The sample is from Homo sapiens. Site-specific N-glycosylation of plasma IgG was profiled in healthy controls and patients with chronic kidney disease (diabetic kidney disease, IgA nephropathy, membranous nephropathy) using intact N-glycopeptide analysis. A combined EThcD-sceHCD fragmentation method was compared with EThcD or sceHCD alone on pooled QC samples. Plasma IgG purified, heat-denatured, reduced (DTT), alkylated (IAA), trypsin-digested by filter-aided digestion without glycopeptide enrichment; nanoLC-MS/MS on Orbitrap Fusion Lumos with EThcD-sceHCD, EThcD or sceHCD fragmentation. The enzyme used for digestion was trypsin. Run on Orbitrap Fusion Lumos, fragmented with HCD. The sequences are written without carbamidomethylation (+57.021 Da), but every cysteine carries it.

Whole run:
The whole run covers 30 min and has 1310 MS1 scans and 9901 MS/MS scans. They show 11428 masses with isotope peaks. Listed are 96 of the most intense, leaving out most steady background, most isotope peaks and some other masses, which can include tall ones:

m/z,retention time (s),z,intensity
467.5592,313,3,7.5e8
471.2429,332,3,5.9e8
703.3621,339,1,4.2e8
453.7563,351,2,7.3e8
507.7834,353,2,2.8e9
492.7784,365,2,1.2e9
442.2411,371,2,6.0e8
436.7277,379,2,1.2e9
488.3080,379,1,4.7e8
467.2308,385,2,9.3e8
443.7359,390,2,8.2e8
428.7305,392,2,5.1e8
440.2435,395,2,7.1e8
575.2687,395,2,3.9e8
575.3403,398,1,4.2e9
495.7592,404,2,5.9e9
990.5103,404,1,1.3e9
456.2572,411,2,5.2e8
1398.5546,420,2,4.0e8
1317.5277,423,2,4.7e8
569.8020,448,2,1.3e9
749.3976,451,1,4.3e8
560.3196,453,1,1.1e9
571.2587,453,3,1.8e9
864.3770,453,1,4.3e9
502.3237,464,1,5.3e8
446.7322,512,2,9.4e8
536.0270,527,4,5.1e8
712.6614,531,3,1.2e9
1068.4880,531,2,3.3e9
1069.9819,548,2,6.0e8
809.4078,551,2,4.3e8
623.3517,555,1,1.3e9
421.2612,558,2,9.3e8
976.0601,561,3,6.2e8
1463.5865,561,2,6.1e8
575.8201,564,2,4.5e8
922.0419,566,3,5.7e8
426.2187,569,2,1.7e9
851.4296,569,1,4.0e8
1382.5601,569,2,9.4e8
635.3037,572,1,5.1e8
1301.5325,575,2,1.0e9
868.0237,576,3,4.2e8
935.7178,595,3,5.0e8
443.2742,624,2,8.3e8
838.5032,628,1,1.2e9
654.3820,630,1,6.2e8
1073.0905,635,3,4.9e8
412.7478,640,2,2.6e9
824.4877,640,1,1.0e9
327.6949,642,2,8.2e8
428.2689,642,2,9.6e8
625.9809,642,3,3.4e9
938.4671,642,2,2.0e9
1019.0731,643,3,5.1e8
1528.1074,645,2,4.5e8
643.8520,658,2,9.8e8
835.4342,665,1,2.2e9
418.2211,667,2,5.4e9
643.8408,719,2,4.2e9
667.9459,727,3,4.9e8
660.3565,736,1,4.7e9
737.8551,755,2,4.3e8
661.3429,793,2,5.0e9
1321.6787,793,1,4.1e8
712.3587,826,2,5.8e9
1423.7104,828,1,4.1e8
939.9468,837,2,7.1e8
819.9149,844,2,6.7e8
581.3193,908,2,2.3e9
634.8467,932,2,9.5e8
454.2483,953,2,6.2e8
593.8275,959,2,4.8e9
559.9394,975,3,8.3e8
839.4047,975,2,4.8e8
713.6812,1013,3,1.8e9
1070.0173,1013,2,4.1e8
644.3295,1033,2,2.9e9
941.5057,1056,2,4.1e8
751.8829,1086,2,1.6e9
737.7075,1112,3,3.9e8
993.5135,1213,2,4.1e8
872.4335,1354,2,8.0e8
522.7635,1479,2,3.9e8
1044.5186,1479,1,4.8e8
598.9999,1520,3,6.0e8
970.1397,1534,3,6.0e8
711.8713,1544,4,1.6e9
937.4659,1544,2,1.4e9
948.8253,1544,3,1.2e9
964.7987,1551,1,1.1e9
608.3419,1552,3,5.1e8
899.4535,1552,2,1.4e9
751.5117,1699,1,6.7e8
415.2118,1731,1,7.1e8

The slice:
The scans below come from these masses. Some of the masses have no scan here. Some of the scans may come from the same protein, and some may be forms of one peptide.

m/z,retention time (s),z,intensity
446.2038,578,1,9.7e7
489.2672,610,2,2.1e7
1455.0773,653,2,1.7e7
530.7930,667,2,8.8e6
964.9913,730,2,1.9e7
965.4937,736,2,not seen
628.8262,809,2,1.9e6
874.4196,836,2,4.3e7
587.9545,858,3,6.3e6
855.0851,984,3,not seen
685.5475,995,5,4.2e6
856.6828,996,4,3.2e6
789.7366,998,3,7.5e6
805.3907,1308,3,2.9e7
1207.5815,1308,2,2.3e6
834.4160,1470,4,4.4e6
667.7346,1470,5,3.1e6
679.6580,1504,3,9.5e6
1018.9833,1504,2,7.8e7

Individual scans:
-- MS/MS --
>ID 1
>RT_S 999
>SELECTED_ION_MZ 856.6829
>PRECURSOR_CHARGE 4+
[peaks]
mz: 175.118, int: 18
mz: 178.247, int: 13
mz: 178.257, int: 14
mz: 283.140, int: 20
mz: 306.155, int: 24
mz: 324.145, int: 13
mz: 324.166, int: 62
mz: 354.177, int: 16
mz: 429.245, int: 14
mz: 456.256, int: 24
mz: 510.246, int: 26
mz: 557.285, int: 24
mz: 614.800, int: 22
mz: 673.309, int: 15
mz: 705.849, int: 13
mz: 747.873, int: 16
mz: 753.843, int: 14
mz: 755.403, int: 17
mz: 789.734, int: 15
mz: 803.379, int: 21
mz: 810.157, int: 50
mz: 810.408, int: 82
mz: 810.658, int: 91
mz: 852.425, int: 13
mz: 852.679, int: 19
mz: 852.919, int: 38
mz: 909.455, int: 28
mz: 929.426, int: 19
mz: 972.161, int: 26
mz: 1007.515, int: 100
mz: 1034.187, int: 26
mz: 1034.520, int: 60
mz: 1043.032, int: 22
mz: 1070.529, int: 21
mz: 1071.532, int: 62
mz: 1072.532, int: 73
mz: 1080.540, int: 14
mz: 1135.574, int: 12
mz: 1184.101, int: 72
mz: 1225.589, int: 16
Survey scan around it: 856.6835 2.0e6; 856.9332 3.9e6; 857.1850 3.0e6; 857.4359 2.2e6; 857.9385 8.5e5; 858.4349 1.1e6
Candidate: SVHWYQQKPGQAPVLVVYDDSDRPSGIPER
Assignment confidence: 0.99
Protein: Immunoglobulin lambda variable 3-21 (IGLV3-21, P80748)
Assignments:
y1 175.118
y7 755.403
y8²⁺ 456.256
y10²⁺ 557.285
y11²⁺ 614.800
y13²⁺ 753.843
y14²⁺ 803.379
y15²⁺ 852.919
y16²⁺ 909.455
y18²⁺ 1007.515
y19²⁺ 1043.032
y21²⁺ 1135.574
y22²⁺ 1184.101
y22³⁺ 789.734
y26³⁺ 972.161
y27³⁺ 1034.187
y28⁴⁺ 810.157
b3 324.166
b4 510.246
b5 673.309
b7 929.426
b12²⁺ 705.849
y19-NH3²⁺ 1034.520
b3-H2O 306.155
precursor-NH3⁴⁺ 852.425
internal-PGQ 283.140
internal-HW 324.145
internal-PGQA 354.177
y28⁴⁺ iso1 810.408
y28⁴⁺ iso2 810.658
precursor-NH3⁴⁺ iso1 852.679

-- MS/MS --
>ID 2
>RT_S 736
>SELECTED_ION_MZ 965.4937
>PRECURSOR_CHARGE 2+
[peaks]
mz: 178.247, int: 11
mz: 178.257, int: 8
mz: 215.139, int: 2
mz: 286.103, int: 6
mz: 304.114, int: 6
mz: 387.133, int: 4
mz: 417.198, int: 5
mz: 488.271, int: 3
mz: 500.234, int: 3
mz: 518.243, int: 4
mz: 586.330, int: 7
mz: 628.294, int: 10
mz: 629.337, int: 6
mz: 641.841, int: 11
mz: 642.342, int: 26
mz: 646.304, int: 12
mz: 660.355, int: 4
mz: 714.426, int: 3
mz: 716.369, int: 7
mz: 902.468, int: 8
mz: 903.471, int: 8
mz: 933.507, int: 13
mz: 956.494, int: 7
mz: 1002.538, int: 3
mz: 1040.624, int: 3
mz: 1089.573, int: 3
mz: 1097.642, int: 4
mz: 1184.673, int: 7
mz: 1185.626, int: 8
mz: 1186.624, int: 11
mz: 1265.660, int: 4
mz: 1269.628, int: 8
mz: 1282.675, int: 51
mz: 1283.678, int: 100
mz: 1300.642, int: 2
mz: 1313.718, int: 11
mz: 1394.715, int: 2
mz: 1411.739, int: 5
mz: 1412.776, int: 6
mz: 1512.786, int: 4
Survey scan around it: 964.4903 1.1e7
Candidate: TELPQFVSYFQQRER picked at isotope +2
Assignment confidence: 0.40
Other contenders: HFSVEGQLEELKDSRR (0.20)
More than one sequence is compatible with the scan.
Protein: Tubulin--tyrosine ligase-like protein 12 (TTLL12, Q14166), if the peptide is right
Assignments (best match):
b6 716.369
b8 902.468
b8 iso1 903.471

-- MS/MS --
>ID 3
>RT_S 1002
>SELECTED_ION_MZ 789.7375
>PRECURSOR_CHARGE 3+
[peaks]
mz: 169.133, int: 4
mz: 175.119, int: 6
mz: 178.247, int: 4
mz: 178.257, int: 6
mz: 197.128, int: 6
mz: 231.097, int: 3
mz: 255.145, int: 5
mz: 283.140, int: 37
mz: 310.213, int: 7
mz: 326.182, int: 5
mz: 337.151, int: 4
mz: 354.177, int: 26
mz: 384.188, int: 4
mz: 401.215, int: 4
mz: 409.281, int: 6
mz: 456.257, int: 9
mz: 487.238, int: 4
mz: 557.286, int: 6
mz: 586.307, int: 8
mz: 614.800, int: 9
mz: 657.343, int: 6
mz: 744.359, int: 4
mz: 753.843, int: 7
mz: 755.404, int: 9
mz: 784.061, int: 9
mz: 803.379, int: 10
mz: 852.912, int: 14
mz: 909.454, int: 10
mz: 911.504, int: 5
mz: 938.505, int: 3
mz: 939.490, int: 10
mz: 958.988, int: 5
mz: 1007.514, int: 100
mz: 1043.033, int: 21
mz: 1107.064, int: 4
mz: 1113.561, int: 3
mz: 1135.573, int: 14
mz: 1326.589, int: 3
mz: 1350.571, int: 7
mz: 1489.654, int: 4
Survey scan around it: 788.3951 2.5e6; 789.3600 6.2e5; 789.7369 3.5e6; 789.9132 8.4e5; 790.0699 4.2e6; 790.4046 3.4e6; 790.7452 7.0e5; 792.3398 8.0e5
Compared with scan 1, the neutral mass is about 1056.51 Da lighter. The peaks in common include that scan's y11²⁺, y13²⁺, y14²⁺, y15²⁺, y16²⁺, y18²⁺, y19²⁺ and y21²⁺.
Candidate: PGQAPVLVVYDDSDRPSGIPER
Assignment confidence: 0.99
Protein: Immunoglobulin lambda variable 3-21 (IGLV3-21, P80748)
Assignments:
y1 175.119
y3 401.215
y7 755.404
y8 911.504
y8²⁺ 456.257
y10 1113.561
y10²⁺ 557.286
y11²⁺ 614.800
y13²⁺ 753.843
y14²⁺ 803.379
y15²⁺ 852.912
y16²⁺ 909.454
y17²⁺ 958.988
y18²⁺ 1007.514
y19²⁺ 1043.033
y20²⁺ 1107.064
y21²⁺ 1135.573
b3 283.140
b4 354.177
y3-NH3 384.188
y12-NH3 1326.589
y13-NH3 1489.654
b4-NH3 337.151
a3 255.145
a4 326.182
precursor-NH3³⁺ 784.061
internal-PV-CO 169.133
internal-PV 197.128
internal-PVL 310.213
internal-PVLV 409.281

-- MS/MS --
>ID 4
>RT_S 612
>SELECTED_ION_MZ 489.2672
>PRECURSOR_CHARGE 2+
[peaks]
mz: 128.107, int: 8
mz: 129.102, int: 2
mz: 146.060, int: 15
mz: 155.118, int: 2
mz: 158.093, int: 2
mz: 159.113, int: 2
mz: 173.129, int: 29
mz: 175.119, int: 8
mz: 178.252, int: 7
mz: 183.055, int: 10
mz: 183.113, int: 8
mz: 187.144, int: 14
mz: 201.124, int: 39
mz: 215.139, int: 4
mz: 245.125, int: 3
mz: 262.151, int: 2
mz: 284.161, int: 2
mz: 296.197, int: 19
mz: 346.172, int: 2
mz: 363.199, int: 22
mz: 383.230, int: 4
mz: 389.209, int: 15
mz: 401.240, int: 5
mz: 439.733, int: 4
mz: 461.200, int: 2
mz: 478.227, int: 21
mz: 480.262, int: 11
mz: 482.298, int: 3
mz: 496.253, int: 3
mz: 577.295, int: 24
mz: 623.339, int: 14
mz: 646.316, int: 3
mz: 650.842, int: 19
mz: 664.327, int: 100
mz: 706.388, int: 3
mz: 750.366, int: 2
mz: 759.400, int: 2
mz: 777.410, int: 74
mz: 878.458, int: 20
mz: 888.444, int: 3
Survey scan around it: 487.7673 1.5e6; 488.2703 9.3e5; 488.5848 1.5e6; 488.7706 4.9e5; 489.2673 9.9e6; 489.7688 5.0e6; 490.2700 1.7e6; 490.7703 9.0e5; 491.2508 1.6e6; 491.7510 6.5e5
Candidate: VTISVDTSR
Assignment confidence: 0.99
Protein: Immunoglobulin delta heavy chain (P0DOX3)
Assignments:
y1 175.119
y2 262.151
y3 363.199
y4 478.227
y5 577.295
y6 664.327
y7 777.410
y7²⁺ 389.209
y8 878.458
y8²⁺ 439.733
b2 201.124
b4 401.240
y1-NH3 158.093
y2-NH3 245.125
y3-NH3 346.172
y4-NH3 461.200
y6-H2O 646.316
y7-H2O 759.400
b2-H2O 183.113
b3-H2O 296.197
b4-H2O 383.230
b5-H2O 482.298
a2 173.129
precursor-H2O²⁺ 480.262
internal-TI-CO 187.144
internal-TI 215.139

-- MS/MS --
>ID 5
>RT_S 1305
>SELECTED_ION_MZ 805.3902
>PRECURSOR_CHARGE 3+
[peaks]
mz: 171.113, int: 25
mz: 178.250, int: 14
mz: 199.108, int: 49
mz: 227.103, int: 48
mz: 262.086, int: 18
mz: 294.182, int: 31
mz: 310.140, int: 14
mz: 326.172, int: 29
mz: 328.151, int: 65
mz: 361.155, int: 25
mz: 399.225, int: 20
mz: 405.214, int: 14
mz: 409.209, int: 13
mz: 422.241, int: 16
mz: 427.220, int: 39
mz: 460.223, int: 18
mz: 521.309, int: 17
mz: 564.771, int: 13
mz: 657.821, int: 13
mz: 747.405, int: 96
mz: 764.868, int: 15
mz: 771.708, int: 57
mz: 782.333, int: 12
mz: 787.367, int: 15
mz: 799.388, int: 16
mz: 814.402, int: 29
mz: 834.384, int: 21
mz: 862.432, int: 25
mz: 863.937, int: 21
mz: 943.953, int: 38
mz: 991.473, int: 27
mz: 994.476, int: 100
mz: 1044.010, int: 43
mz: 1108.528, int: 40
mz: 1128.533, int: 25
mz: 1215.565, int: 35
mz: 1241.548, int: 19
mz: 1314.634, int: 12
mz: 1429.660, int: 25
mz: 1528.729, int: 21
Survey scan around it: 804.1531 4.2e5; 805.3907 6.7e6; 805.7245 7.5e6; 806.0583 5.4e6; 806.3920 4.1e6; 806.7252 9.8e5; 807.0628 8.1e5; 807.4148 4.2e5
Candidate: TPEVTCVVVDVSHEDPEVQFK
Assignment confidence: 0.99
Protein: Immunoglobulin heavy constant gamma 3 (IGHG3, P01860)
Assignments:
y2 294.182
y3 422.241
y4 521.309
y6 747.405
y7 862.432
y8 991.473
y9 1128.533
y9²⁺ 564.771
y10 1215.565
y11 1314.634
y11²⁺ 657.821
y12 1429.660
y13 1528.729
y13²⁺ 764.868
y14²⁺ 814.402
y15²⁺ 863.937
y16²⁺ 943.953
y17²⁺ 994.476
y18²⁺ 1044.010
y19²⁺ 1108.528
y20³⁺ 771.708
b2 199.108
b3 328.151
b4 427.220
b7 787.367
b15²⁺ 834.384
y3-NH3 405.214
b3-H2O 310.140
b4-H2O 409.209
a2 171.113
a4 399.225
precursor-H2O³⁺ 799.388
internal-PE 227.103
internal-TC 262.086
internal-PEV 326.172
internal-VTC 361.155
internal-VTCV 460.223

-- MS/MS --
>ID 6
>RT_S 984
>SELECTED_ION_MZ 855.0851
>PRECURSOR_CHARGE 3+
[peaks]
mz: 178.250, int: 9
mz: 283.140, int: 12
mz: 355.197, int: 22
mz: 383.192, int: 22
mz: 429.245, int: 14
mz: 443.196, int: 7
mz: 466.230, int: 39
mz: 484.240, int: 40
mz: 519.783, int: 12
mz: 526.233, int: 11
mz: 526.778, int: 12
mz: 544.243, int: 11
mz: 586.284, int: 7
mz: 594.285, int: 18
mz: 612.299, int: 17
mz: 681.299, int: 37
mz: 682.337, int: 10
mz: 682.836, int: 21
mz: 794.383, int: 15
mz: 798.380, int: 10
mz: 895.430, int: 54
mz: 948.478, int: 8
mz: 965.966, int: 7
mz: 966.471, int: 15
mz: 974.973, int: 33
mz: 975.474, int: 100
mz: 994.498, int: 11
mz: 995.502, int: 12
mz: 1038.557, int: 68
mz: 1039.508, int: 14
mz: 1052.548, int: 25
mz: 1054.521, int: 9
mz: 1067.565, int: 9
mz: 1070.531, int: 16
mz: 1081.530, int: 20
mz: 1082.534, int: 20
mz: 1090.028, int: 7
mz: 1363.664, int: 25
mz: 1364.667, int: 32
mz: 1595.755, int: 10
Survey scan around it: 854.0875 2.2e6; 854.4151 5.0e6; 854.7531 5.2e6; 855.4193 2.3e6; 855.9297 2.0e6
Candidate: VPTGGVEEGLLERHSN(+0.98)GSQSQHSR picked at isotope +1
Assignment confidence: 0.45
Other contenders: VPTGGVEEGLLERHSNGSQ(+0.98)SQHSR picked at isotope +1 (0.05)
Protein: Immunoglobulin delta heavy chain (P0DOX3) (or a close relative), if the peptide is right
Assignments (best match):
b4 355.197
b11 1052.548
b19²⁺ 974.973
b21²⁺ 1082.534
b19-H2O²⁺ 965.966
b19-NH3²⁺ 966.471
b19²⁺ iso1 975.474

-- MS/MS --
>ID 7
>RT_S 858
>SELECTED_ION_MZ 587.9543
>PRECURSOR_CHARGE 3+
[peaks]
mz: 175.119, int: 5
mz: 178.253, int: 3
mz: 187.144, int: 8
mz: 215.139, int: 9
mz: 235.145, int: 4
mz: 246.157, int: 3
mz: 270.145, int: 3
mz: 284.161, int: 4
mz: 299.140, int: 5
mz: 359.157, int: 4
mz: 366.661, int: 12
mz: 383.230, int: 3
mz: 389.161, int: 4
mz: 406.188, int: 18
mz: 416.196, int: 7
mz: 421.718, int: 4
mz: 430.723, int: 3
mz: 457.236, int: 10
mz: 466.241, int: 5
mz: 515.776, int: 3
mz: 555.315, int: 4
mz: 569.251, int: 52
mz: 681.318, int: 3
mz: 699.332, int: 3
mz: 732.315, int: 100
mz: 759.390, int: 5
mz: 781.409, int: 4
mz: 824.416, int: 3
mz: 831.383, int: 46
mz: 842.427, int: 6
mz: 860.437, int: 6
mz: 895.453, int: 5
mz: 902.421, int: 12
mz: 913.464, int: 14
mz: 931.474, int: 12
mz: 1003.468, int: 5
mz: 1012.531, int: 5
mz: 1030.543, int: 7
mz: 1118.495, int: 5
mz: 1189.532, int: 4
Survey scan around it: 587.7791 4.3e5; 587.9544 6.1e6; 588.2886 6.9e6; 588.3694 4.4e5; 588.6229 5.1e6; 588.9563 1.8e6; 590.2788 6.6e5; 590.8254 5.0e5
Candidate: unknown

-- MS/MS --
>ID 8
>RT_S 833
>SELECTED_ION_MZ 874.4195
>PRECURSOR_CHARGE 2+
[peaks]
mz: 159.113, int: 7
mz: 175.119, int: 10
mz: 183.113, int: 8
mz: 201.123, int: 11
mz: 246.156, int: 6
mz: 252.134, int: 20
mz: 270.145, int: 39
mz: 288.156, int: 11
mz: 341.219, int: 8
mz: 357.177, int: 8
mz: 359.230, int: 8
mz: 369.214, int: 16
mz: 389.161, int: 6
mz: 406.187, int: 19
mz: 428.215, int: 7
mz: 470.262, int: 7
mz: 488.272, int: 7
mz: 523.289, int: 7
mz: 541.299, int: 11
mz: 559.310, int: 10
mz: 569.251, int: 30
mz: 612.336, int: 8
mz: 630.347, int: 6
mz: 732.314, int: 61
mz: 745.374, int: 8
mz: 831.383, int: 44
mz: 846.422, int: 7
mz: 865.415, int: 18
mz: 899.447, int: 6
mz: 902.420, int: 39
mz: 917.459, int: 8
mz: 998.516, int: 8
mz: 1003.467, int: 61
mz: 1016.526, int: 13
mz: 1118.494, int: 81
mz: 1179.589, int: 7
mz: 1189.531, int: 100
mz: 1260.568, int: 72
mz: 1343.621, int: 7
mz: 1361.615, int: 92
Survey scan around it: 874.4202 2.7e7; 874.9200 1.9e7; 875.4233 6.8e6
Candidate: LSSVTAADTAVYYCAR
Assignment confidence: 0.99
Protein: Immunoglobulin heavy variable 4-31 (IGHV4-31, P0DP07) (or a close relative)
Assignments:
y1 175.119
y2 246.156
y3 406.187
y4 569.251
y5 732.314
y6 831.383
y7 902.420
y8 1003.467
y9 1118.494
y10 1189.531
y11 1260.568
y12 1361.615
b2 201.123
b3 288.156
b5 488.272
b6 559.310
b7 630.347
b8 745.374
b9 846.422
b10 917.459
b11 1016.526
b12 1179.589
y3-NH3 389.161
b2-H2O 183.113
b3-H2O 270.145
b4-H2O 369.214
b5-H2O 470.262
b6-H2O 541.299
b7-H2O 612.336
b10-H2O 899.447
b11-H2O 998.516
precursor-H2O²⁺ 865.415

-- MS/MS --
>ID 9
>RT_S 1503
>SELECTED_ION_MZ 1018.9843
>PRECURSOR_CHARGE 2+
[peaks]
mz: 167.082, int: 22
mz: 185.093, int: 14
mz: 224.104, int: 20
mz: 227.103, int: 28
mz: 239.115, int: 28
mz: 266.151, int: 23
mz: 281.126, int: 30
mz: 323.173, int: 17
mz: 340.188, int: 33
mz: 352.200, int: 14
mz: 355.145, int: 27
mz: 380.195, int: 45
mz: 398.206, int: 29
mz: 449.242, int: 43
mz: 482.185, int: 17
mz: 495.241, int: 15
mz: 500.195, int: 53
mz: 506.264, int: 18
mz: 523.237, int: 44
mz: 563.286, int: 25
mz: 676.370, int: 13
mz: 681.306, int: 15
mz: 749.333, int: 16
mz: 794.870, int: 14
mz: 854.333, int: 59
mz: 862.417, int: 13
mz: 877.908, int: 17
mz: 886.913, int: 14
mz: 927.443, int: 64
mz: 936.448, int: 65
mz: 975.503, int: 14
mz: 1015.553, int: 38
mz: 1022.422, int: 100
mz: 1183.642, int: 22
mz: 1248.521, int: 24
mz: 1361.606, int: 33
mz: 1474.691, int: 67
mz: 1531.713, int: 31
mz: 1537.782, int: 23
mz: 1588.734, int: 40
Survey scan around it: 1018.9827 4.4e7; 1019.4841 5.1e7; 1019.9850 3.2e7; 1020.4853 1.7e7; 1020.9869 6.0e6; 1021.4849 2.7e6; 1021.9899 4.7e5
Candidate: THTCPPCPAPELLGGPSVF
Assignment confidence: 0.99
Protein: Immunoglobulin gamma-1 heavy chain (P0DOX5) (or a close relative)
Assignments:
y4 449.242
y5 506.264
y6 563.286
y7 676.370
y10 1015.553
y12 1183.642
y15 1537.782
b2 239.115
b4 500.195
b7 854.333
b9 1022.422
b11 1248.521
b12 1361.606
b12²⁺ 681.306
b13 1474.691
b14 1531.713
b15 1588.734
b15²⁺ 794.870
b17²⁺ 886.913
b18²⁺ 936.448
b4-H2O 482.185
b17-H2O²⁺ 877.908
b18-H2O²⁺ 927.443
internal-PS-H2O 167.082
internal-PS 185.093
internal-PE 227.103
internal-PAP 266.151
internal-PEL 340.188
internal-CPP 355.145
internal-PPCPA 523.237

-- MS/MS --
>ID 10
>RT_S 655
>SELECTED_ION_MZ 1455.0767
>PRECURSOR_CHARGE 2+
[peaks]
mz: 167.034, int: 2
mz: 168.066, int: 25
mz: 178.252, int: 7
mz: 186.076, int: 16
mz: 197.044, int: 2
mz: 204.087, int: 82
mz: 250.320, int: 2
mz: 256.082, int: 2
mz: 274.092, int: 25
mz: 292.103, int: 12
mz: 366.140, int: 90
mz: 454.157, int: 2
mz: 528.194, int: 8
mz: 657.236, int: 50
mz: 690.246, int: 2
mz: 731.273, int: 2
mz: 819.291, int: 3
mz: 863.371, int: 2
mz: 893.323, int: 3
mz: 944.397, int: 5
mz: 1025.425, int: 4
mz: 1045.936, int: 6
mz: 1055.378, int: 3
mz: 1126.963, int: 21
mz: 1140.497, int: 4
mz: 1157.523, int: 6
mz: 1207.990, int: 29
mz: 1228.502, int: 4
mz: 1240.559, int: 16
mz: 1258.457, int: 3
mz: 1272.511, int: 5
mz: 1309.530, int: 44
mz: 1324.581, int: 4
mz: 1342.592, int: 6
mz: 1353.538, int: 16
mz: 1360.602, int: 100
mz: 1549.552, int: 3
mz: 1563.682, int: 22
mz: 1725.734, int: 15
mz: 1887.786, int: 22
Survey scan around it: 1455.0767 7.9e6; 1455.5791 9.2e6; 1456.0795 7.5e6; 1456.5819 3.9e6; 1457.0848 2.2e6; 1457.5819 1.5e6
Candidate: unassigned

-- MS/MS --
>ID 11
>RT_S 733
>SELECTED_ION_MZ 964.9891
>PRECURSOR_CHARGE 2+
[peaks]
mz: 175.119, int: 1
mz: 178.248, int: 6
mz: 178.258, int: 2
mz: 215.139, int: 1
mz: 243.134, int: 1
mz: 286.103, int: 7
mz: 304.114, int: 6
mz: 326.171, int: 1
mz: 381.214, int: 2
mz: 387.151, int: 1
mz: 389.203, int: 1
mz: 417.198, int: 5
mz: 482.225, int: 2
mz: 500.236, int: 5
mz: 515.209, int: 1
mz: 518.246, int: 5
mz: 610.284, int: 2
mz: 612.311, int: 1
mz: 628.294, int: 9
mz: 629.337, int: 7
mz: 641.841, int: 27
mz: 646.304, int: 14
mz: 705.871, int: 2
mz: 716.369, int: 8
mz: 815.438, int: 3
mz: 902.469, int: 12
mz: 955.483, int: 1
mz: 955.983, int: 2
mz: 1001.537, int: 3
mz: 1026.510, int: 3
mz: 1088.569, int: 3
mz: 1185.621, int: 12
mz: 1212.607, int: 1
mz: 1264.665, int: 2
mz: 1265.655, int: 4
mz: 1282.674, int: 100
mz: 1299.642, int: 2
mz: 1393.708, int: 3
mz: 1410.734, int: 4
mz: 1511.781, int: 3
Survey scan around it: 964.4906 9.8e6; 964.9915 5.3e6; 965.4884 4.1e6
Candidate: TELPQFVSYFQQRER picked at isotope +1
Assignment confidence: 0.65
Protein: Tubulin--tyrosine ligase-like protein 12 (TTLL12, Q14166), if the peptide is right
Assignments:
y1 175.119
y7 1026.510
b6 716.369
b7 815.438
b8 902.469
b10 1212.607
b3-H2O 326.171
precursor-H2O²⁺ 955.483
precursor-NH3²⁺ 955.983

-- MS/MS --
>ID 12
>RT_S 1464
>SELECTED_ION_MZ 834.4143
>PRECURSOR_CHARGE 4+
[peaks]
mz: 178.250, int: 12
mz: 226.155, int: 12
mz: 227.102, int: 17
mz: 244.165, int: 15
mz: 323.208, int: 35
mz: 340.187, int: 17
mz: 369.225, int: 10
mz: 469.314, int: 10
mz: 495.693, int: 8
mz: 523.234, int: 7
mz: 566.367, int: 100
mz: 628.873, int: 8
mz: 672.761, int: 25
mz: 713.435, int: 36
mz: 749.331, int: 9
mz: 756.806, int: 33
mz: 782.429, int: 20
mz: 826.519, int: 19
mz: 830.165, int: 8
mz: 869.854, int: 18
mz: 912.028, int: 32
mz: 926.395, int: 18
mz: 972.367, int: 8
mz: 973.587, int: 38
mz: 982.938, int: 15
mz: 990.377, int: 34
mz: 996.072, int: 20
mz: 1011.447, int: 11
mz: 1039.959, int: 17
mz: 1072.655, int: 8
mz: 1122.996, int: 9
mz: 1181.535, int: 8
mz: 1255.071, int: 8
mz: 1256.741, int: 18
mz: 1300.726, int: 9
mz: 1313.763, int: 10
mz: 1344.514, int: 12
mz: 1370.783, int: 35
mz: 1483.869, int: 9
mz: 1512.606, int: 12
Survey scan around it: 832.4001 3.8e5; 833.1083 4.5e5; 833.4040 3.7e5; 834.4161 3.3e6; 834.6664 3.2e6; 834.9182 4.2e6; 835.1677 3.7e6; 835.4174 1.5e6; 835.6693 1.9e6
Candidate: SCDKTHTCPPCPAPELLGGPSVFLFPPKPK
Assignment confidence: 0.99
Protein: Immunoglobulin gamma-1 heavy chain (P0DOX5) (or a close relative)
Assignments:
y2 244.165
y4 469.314
y5 566.367
y6 713.435
y7 826.519
y8 973.587
y9 1072.655
y11 1256.741
y11²⁺ 628.873
y12 1313.763
y13 1370.783
y14 1483.869
y17²⁺ 912.028
y19²⁺ 996.072
y22³⁺ 782.429
b8 990.377
b8²⁺ 495.693
b11 1344.514
b11²⁺ 672.761
b13 1512.606
b13²⁺ 756.806
b15²⁺ 869.854
b16²⁺ 926.395
b17²⁺ 982.938
b18²⁺ 1011.447
b19²⁺ 1039.959
b22²⁺ 1181.535
b23²⁺ 1255.071
y2-H2O 226.155
b8-H2O 972.367
b21-H2O²⁺ 1122.996
precursor-NH3⁴⁺ 830.165
internal-PE 227.102
internal-PPK 323.208
internal-PEL 340.187
internal-PPCPA 523.234

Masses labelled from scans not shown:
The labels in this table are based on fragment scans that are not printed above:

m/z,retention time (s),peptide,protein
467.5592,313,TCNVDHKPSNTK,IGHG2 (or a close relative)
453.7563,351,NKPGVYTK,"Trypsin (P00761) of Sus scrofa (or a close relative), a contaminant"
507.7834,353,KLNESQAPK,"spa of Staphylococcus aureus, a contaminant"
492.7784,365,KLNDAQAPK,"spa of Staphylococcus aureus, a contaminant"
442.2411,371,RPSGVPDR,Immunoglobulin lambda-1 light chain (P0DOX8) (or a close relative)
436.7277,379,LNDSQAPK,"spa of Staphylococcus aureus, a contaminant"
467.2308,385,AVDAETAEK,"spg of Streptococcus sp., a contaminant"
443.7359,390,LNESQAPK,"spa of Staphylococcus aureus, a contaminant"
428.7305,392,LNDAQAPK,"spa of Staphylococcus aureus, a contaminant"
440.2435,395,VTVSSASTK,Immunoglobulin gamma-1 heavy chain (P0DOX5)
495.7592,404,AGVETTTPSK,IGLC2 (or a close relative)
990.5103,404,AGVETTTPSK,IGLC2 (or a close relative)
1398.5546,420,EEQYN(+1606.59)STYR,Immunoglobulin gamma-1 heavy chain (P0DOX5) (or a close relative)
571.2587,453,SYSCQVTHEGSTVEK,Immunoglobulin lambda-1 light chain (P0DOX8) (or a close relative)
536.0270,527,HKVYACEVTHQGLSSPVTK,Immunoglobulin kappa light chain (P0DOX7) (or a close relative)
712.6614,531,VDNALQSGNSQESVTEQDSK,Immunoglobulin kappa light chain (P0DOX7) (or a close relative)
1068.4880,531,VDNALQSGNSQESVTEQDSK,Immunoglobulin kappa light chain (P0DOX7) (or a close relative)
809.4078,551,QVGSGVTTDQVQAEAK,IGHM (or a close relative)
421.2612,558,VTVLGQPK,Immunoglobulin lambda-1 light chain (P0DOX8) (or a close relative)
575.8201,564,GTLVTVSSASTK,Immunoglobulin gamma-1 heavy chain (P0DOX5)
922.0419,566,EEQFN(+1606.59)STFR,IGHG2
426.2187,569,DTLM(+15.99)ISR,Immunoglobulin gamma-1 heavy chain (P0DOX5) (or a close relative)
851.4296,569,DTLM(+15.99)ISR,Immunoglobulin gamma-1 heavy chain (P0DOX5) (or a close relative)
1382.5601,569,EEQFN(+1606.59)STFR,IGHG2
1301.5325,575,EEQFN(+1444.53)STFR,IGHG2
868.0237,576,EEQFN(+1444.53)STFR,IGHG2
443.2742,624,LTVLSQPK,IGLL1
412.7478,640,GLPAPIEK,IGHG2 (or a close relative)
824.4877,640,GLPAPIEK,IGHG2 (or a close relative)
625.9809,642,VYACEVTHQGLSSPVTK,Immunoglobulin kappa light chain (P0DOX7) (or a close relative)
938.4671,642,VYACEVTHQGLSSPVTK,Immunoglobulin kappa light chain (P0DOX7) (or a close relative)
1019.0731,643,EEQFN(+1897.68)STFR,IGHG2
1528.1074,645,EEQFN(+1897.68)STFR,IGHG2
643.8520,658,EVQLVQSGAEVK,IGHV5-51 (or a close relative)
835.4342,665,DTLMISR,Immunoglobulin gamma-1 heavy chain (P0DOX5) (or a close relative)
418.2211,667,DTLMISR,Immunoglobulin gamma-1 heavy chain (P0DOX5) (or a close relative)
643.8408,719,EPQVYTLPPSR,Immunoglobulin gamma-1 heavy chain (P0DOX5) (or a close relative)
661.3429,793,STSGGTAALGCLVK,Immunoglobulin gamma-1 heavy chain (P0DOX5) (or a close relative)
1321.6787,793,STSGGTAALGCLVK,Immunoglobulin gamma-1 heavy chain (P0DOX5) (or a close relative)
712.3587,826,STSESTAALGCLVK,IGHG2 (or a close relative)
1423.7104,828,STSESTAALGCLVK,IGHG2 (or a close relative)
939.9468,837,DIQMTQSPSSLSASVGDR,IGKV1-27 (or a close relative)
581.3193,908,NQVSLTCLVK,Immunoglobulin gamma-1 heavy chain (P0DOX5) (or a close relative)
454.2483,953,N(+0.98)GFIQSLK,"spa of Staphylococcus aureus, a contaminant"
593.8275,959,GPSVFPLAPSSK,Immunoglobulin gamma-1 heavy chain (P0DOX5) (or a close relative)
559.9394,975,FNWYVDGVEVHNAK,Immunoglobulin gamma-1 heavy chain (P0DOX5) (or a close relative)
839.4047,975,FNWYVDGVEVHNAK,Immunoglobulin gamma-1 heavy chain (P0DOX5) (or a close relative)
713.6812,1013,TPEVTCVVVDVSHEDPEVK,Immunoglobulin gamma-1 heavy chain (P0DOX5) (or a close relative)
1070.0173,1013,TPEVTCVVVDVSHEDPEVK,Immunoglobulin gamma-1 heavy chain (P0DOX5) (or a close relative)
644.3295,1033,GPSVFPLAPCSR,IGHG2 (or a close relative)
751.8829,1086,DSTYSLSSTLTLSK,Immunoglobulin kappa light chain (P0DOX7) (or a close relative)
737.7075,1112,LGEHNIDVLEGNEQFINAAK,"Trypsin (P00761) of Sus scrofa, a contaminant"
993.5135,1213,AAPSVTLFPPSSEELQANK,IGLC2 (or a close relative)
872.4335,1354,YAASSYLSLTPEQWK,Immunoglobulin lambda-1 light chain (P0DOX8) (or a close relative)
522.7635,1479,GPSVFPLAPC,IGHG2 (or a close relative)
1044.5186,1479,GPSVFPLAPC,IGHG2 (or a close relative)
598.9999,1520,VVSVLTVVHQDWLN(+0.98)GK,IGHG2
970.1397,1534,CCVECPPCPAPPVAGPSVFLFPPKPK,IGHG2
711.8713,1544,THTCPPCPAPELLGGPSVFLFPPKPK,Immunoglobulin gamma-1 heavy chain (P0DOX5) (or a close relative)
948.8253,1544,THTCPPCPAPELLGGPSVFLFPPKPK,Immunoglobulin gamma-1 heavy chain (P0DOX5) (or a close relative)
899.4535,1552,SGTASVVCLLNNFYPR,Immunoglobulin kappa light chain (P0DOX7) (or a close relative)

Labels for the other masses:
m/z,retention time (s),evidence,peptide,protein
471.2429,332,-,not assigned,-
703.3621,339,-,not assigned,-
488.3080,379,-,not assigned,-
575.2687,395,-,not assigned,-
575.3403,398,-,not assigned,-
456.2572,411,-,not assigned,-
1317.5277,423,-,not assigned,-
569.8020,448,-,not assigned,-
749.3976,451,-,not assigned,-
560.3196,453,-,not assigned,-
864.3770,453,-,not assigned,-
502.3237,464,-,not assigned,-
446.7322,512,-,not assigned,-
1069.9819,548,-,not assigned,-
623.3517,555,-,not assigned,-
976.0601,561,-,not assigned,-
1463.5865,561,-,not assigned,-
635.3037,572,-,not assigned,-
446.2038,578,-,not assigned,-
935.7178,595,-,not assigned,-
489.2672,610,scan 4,VTISVDTSR,Immunoglobulin delta heavy chain (P0DOX3)
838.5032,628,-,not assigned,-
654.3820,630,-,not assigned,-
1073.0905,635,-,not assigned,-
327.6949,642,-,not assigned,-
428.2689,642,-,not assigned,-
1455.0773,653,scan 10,not assigned,-
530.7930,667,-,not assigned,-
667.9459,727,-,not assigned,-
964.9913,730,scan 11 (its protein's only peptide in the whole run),TELPQFVSYFQQRER picked at isotope +1 (uncertain),"TTLL12, if the peptide is right (rests on one peptide)"
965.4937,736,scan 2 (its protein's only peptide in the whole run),TELPQFVSYFQQRER picked at isotope +2 (only a guess),"TTLL12, if the peptide is right (rests on one peptide)"
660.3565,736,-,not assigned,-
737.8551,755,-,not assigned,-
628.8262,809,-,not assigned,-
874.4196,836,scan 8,LSSVTAADTAVYYCAR,IGHV4-31 (or a close relative)
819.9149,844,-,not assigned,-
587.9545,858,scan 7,not assigned,-
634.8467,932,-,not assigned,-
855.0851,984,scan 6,VPTGGVEEGLLERHSN(+0.98)GSQSQHSR picked at isotope +1 (only a guess),"Immunoglobulin delta heavy chain (P0DOX3) (or a close relative), if the peptide is right"
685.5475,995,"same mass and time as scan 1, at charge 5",SVHWYQQKPGQAPVLVVYDDSDRPSGIPER,IGLV3-21
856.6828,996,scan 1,SVHWYQQKPGQAPVLVVYDDSDRPSGIPER,IGLV3-21
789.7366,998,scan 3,PGQAPVLVVYDDSDRPSGIPER,IGLV3-21
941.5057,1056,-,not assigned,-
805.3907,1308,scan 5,TPEVTCVVVDVSHEDPEVQFK,IGHG3
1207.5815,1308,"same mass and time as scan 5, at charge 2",TPEVTCVVVDVSHEDPEVQFK,IGHG3
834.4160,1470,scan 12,SCDKTHTCPPCPAPELLGGPSVFLFPPKPK,Immunoglobulin gamma-1 heavy chain (P0DOX5) (or a close relative)
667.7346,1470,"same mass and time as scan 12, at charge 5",SCDKTHTCPPCPAPELLGGPSVFLFPPKPK,Immunoglobulin gamma-1 heavy chain (P0DOX5) (or a close relative)
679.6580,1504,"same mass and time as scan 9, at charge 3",THTCPPCPAPELLGGPSVF,Immunoglobulin gamma-1 heavy chain (P0DOX5) (or a close relative)
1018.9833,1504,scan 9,THTCPPCPAPELLGGPSVF,Immunoglobulin gamma-1 heavy chain (P0DOX5) (or a close relative)
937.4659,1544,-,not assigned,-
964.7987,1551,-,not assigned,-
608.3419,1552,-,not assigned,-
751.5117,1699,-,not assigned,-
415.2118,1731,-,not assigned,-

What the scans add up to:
- Scans 1 and 3: 2 peptides of Immunoglobulin lambda variable 3-21 (IGLV3-21, P80748). These scans cover residues 50-79 of its 117 residues.
- Scans 9 and 12: 2 peptides of Immunoglobulin gamma-1 heavy chain (P0DOX5). These scans cover residues 221-250 of its 449 residues. Each could also come from a close relative.